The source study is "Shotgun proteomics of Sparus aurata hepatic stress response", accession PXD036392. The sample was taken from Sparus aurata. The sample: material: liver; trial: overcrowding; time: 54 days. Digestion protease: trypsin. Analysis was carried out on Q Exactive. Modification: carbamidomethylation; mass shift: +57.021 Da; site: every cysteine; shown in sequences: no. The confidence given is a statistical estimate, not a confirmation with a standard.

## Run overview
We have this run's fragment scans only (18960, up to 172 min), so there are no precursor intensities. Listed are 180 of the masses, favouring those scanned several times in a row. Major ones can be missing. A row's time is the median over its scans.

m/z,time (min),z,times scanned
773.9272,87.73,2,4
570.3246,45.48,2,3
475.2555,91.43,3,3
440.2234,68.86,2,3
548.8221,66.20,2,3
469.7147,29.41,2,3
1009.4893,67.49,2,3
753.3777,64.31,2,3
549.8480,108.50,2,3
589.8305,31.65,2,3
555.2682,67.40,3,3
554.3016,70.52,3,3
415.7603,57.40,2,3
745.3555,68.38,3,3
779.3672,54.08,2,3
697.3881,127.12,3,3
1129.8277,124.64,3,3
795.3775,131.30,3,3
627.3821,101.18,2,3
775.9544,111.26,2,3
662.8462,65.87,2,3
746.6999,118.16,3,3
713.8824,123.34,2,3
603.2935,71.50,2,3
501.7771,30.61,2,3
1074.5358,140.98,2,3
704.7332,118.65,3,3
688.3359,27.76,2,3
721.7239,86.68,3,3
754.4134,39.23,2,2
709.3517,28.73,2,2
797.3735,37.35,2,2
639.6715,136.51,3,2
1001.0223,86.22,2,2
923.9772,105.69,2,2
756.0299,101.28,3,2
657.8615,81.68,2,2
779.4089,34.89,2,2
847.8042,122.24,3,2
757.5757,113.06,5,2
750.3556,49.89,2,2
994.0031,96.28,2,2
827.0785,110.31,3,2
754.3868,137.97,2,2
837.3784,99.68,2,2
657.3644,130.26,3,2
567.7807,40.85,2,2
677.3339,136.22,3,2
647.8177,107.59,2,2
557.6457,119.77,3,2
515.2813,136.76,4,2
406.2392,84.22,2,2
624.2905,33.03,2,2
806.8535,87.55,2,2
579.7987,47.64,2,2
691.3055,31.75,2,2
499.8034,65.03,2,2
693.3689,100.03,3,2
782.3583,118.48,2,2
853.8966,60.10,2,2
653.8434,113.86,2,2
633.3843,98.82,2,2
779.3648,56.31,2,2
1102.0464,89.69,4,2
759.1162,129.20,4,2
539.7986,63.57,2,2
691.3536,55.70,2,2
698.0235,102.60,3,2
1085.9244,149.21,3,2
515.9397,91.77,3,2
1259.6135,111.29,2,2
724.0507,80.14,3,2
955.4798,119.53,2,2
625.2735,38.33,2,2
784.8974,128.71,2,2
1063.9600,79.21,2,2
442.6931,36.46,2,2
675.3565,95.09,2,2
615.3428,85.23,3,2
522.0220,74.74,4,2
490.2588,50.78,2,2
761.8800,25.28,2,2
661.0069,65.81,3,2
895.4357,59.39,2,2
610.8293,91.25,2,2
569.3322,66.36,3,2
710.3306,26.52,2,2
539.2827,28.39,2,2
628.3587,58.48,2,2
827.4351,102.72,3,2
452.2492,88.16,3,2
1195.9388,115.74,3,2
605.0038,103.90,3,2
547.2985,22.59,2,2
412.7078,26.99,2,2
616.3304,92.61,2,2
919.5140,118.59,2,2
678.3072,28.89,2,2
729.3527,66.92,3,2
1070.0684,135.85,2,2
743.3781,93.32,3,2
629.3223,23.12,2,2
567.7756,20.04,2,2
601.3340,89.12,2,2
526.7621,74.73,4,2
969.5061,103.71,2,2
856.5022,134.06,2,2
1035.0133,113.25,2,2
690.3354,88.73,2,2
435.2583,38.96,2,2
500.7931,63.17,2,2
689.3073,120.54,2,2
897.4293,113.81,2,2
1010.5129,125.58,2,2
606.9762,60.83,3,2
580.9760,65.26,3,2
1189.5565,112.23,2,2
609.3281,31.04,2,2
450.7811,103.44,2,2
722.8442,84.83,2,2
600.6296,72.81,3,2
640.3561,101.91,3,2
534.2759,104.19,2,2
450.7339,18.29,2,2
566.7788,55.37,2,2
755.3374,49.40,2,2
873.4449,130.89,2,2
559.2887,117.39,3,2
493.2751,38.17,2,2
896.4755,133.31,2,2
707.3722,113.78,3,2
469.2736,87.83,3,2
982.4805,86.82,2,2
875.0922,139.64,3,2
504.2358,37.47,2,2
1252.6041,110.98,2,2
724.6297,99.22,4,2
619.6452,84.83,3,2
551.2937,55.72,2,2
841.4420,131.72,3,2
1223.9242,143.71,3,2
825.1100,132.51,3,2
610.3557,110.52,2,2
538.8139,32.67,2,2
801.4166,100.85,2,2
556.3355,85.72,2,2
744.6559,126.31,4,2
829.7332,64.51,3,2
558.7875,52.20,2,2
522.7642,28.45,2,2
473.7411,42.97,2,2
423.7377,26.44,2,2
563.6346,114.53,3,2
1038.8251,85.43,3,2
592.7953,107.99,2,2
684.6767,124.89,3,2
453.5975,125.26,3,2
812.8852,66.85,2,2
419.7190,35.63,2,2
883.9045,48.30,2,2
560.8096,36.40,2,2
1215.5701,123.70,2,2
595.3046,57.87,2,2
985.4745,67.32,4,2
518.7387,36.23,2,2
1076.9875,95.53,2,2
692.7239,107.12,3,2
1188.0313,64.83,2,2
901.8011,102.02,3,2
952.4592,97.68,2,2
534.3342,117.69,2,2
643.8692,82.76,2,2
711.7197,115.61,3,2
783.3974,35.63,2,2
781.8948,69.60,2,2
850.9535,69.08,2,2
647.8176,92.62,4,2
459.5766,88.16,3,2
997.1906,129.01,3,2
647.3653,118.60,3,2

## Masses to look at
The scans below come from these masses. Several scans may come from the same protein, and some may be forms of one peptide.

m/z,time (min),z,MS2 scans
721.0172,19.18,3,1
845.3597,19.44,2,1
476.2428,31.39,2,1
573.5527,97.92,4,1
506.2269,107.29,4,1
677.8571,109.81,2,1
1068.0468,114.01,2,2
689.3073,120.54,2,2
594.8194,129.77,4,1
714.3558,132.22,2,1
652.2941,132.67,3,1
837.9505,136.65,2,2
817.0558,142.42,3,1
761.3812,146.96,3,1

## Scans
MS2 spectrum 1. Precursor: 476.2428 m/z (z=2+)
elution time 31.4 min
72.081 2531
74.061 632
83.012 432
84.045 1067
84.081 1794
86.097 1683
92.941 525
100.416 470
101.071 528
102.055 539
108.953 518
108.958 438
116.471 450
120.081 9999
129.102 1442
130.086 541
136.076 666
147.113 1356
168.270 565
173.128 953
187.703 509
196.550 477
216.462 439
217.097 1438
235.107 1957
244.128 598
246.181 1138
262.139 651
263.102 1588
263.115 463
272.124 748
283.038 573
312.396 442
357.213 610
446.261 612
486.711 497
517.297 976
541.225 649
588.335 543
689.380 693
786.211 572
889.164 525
Ranked matches:
- FDTAAAEVK [99%]
Fragment assignments: immonium V = 72.081; immonium T = 74.061; immonium E-H2O = 84.045; immonium K-NH3 = 84.081; immonium E = 102.055; immonium F = 120.081; y_1-H2O = 129.102; y_1-NH3 = 130.086; y_1 = 147.113; a_2 = 235.107; internal TAA = 244.128; y_2 = 246.181; b_2 = 263.102; internal AAE = 272.124; y_3-H2O = 357.213; y_4 = 446.261; y_5 = 517.297; y_6 = 588.335; y_7 = 689.380

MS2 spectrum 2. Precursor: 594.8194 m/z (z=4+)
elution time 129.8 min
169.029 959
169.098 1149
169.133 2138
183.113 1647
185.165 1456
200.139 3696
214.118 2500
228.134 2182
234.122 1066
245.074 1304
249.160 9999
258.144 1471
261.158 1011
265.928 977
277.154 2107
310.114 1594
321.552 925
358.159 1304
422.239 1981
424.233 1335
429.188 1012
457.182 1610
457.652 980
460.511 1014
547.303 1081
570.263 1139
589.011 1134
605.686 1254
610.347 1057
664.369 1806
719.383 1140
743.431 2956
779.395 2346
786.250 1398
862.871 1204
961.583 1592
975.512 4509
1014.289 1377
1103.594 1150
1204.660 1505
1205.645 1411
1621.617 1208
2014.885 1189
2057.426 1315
Ranked matches:
- YLVNIDGHFLTKPVDELFQK [90%]
Fragment assignments: a_2 = 249.160; y_2-NH3 = 258.144; b_2 = 277.154; internal DGH = 310.114; internal DEL = 358.159; y_3 = 422.239; internal DGHF = 457.182; y_5 = 664.369; y_6 = 779.395; y_8 = 975.512; y_9 = 1103.594; y_10 = 1204.660

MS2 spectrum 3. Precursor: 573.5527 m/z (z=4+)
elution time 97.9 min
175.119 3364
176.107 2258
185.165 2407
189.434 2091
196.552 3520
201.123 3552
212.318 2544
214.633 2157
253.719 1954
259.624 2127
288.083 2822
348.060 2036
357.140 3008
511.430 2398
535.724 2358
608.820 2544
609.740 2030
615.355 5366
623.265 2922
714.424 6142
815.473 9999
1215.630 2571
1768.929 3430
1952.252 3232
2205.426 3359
Ranked matches:
- FTASTDIQIVGDDLTVTNPKR [90%]
Fragment assignments: y_1 = 175.119; internal GDD = 288.083; y_5 = 615.355; b_6 = 623.265; y_6 = 714.424; y_7 = 815.473; y_11 = 1215.630

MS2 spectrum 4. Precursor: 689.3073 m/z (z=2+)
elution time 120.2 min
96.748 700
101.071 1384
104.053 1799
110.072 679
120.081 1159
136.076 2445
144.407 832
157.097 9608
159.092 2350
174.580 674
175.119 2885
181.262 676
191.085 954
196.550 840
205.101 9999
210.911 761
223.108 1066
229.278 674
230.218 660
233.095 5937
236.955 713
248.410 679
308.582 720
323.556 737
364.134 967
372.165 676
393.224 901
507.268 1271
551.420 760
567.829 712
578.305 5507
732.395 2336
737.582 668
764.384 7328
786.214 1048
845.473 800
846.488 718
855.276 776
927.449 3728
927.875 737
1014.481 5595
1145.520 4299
Ranked matches:
- TMMSYWANFAR [99%]
Fragment assignments: immonium M = 104.053; immonium F = 120.081; immonium Y = 136.076; immonium W = 159.092; y_1 = 175.119; a_2 = 205.101; b_2 = 233.095; b_3 = 364.134; internal WAN = 372.165; y_3 = 393.224; y_4 = 507.268; y_5 = 578.305; y_6 = 764.384; y_7 = 927.449; y_8 = 1014.481; y_9 = 1145.520

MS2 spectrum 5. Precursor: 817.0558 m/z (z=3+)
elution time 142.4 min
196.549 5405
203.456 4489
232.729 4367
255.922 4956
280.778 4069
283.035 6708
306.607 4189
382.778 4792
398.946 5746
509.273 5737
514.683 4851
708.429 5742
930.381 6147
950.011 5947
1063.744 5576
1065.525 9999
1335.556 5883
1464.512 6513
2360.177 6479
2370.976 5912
Ranked matches:
- GGHFAAMEEPLLMAEDIQNFTK [60%]
Fragment assignments: y_4 = 509.273; b_9 = 930.381; y_9 = 1065.525

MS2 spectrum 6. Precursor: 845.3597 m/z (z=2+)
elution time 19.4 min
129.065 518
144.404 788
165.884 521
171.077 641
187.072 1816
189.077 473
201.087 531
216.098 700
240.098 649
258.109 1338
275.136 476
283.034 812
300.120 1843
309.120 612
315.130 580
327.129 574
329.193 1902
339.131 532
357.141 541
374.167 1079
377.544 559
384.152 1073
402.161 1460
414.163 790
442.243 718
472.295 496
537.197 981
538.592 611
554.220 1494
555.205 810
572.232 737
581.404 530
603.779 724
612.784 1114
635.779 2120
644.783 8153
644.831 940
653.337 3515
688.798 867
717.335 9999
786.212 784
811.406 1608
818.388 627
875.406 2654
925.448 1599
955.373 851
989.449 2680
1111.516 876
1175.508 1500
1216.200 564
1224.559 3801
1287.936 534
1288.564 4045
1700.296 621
Ranked matches: unknown

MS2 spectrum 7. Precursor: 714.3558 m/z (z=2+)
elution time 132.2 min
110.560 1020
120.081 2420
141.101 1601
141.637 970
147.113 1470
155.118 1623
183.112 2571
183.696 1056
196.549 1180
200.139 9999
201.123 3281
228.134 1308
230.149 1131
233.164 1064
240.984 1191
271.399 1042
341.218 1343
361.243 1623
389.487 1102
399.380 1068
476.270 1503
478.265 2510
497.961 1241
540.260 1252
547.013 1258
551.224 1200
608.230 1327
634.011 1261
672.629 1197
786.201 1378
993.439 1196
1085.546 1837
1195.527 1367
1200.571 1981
Ranked matches:
- NLDFDTFVDLTK [90%]
Fragment assignments: immonium F = 120.081; y_1 = 147.113; a_2 = 200.139; b_2 = 228.134; y_2-H2O = 230.149; y_3 = 361.243; y_4 = 476.270; y_9 = 1085.546; y_10 = 1200.571

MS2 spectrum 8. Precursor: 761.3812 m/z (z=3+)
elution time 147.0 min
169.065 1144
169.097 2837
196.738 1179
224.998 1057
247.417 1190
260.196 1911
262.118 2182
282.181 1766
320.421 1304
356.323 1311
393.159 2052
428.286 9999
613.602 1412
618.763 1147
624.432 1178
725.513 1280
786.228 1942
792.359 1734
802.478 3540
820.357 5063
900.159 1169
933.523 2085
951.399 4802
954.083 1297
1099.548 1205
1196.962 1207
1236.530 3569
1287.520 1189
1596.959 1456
Ranked matches:
- NRDGFTEMLGDLMFNIPAIK [90%]
Fragment assignments: internal PA = 169.097; y_2 = 260.196; internal FN = 262.118; internal IPA = 282.181; internal MFN = 393.159; y_4 = 428.286; b_11++ = 618.763; a_7 = 792.359; y_7 = 802.478; b_7 = 820.357; y_8 = 933.523; b_8 = 951.399; b_11 = 1236.530

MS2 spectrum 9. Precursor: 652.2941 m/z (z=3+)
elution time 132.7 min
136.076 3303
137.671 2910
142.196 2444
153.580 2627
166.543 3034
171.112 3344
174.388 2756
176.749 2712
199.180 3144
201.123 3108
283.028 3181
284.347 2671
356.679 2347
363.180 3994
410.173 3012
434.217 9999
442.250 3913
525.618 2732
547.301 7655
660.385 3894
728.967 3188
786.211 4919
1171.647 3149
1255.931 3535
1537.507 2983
Ranked matches:
- GSEYYNYESAMILAMGR [90%]
Fragment assignments: immonium Y = 136.076; y_3 = 363.180; y_4 = 434.217; y_5 = 547.301; y_6 = 660.385

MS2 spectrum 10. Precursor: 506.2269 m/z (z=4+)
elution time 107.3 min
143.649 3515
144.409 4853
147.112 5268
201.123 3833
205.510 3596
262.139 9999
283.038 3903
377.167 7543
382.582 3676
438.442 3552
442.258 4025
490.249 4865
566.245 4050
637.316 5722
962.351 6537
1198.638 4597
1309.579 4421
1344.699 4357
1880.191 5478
Ranked matches:
- DNLDDHDHIYFFLDDK [90%]
Fragment assignments: y_1 = 147.112; y_2 = 262.139; y_3 = 377.167; y_4 = 490.249; y_5 = 637.316; b_8 = 962.351

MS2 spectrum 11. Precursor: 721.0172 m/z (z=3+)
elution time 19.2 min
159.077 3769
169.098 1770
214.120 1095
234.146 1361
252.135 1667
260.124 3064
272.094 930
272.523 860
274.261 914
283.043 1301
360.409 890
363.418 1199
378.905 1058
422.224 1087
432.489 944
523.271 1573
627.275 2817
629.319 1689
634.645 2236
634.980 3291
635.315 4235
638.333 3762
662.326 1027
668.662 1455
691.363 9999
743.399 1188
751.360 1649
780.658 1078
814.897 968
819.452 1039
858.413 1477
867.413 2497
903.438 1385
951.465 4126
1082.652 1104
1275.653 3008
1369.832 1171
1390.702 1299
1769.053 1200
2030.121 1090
Ranked matches:
- SATPASQQN[Deamidated]GPGSTGKPATSTSK [90%]
Fragment assignments: b_2 = 159.077; internal PA = 169.098; y_2 = 234.146; b_3 = 260.124; y_4 = 422.224; y_5 = 523.271; internal PASQQN[Deamidated] = 627.275; y_14-H2O++ = 629.319; y_20+++ = 634.645; y_20+++ isotope = 634.980; y_20+++ 2nd isotope = 635.315; y_14++ = 638.333; y_7 = 691.363; y_16-NH3++ = 751.360; y_17-H2O++ = 814.897; y_8 = 819.452; y_18-H2O++ = 858.413; y_18++ = 867.413; y_20++ = 951.465; y_14 = 1275.653

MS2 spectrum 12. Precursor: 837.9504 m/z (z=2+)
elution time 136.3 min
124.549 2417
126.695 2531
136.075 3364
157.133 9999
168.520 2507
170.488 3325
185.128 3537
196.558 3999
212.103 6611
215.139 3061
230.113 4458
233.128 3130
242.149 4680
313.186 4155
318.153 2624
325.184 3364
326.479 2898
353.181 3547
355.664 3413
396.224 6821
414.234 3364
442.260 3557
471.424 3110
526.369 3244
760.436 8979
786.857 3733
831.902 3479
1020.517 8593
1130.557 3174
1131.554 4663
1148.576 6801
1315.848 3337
Ranked matches:
- AIQTLQMELQQIMK [90%]
Fragment assignments: a_2 = 157.133; b_2 = 185.128; internal QT-H2O = 212.103; internal TL = 215.139; internal QT = 230.113; internal IQ = 242.149; b_3 = 313.186; b_4-H2O = 396.224; b_4 = 414.234; y_6 = 760.436; y_8 = 1020.517; y_9-H2O = 1130.557; y_9-NH3 = 1131.554; y_9 = 1148.576

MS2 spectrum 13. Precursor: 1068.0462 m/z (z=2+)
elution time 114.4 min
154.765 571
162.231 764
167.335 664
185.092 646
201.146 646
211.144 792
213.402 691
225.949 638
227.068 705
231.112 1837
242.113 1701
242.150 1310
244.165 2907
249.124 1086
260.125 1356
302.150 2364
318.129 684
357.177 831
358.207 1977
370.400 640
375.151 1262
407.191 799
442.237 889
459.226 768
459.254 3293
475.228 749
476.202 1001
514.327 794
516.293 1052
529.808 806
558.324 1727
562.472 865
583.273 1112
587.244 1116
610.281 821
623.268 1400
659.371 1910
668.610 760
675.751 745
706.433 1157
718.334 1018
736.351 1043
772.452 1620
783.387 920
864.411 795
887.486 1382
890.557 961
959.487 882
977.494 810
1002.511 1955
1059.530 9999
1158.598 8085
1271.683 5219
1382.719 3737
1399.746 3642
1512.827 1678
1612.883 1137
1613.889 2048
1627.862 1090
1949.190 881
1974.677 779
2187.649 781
Against scan 3, the neutral mass is about 156.10 Da lighter. The peaks in common include scan 3's b_6. Shifted by that mass: scan 3's y_5 to 459.254 (y_4 here), y_6 to 558.324 (y_5 here), y_7 to 659.371 (y_6 here), y_11 to 1059.530 (y_10 here).
Ranked matches:
- FTASTDIQIVGDDLTVTNPK [99%]
Fragment assignments: b_2-H2O = 231.112; internal TAS-H2O = 242.113; internal IQ = 242.150; y_2 = 244.165; b_2 = 249.124; internal TAS = 260.125; b_3-H2O = 302.150; internal DIQ = 357.177; y_3 = 358.207; internal ASTD = 375.151; b_4 = 407.191; y_4 = 459.254; y_5 = 558.324; b_6 = 623.268; y_6 = 659.371; b_7-H2O = 718.334; b_7 = 736.351; y_7 = 772.452; b_8 = 864.411; y_8 = 887.486; b_9-H2O = 959.487; b_9 = 977.494; y_9 = 1002.511; y_10 = 1059.530; y_11 = 1158.598; y_12 = 1271.683; y_13-NH3 = 1382.719; y_13 = 1399.746; y_14 = 1512.827; y_15 = 1627.862

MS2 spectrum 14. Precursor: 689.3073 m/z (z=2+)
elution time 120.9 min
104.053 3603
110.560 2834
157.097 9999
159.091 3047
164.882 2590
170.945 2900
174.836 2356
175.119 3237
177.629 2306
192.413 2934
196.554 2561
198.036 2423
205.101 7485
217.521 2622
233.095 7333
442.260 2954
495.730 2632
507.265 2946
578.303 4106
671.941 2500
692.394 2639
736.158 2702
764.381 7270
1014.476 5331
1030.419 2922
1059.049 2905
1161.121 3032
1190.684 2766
The same precursor as scan 4. Shared peaks include that scan's b_2, y_1, y_4, y_5, y_6 and y_8.
Ranked matches:
- TMMSYWANFAR [99%]
Fragment assignments: immonium M = 104.053; immonium W = 159.091; y_1 = 175.119; a_2 = 205.101; b_2 = 233.095; y_4 = 507.265; y_5 = 578.303; y_6 = 764.381; y_8 = 1014.476

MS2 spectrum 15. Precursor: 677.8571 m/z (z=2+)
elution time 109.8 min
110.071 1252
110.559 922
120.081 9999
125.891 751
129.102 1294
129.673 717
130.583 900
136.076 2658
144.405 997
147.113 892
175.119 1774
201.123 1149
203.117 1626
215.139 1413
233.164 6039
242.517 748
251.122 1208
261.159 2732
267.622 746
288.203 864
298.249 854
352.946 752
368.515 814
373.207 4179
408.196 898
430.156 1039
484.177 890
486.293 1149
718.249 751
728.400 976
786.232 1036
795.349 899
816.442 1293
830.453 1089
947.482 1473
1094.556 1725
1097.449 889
Ranked matches:
- FLFMTQTLPEK [99%]
Fragment assignments: immonium F = 120.081; y_1-H2O = 129.102; y_1 = 147.113; internal TL = 215.139; a_2 = 233.164; b_2 = 261.159; y_3 = 373.207; y_4 = 486.293; y_7 = 816.442; y_8 = 947.482; y_9 = 1094.556

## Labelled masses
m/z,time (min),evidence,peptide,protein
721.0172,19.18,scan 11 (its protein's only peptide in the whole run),SATPASQQN[Deamidated]GPGSTGKPATSTSK,THOC2 (rests on one peptide)
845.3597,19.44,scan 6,not assigned,-
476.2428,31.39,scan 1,FDTAAAEVK,DBI
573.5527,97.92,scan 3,FTASTDIQIVGDDLTVTNPKR,ENO3
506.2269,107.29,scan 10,DNLDDHDHIYFFLDDK,hpxb
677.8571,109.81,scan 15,FLFMTQTLPEK,a variant or close relative of Carboxylesterase type B domain-containing protein (A0A671U713)
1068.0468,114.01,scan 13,FTASTDIQIVGDDLTVTNPK,ENO3
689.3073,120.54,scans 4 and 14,TMMSYWANFAR,a variant or close relative of Carboxylesterase type B domain-containing protein (A0A671U713)
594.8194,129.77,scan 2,YLVNIDGHFLTKPVDELFQK,Carboxylesterase type B domain-containing protein (A0A671U713)
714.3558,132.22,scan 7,NLDFDTFVDLTK,a variant or close relative of Carboxylesterase type B domain-containing protein (A0A671U713)
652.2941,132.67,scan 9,GSEYYNYESAMILAMGR,hpxb
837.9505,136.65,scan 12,AIQTLQMELQQIMK,GFPT1
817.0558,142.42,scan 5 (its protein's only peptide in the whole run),GGHFAAMEEPLLMAEDIQNFTK (uncertain),"EPHX1, if the peptide is right (rests on one peptide)"
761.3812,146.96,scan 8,NRDGFTEMLGDLMFNIPAIK,Carboxylesterase type B domain-containing protein (A0A671U713)

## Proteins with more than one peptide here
- Scans 2, 4, 7, 8, 14 and 15: 5 peptides of Carboxylesterase type B domain-containing protein (A0A671U713) or of its close relatives.
- Scans 3 and 13: 2 peptides of Beta-enolase (ENO3, A0A671TWN1). These scans cover residues 235-255 of its 362 residues.
- Scans 9 and 10: 2 peptides of Hemopexin (hpxb, A0A671UBA2). These scans cover residues 101-116 and 402-418 of its 435 residues.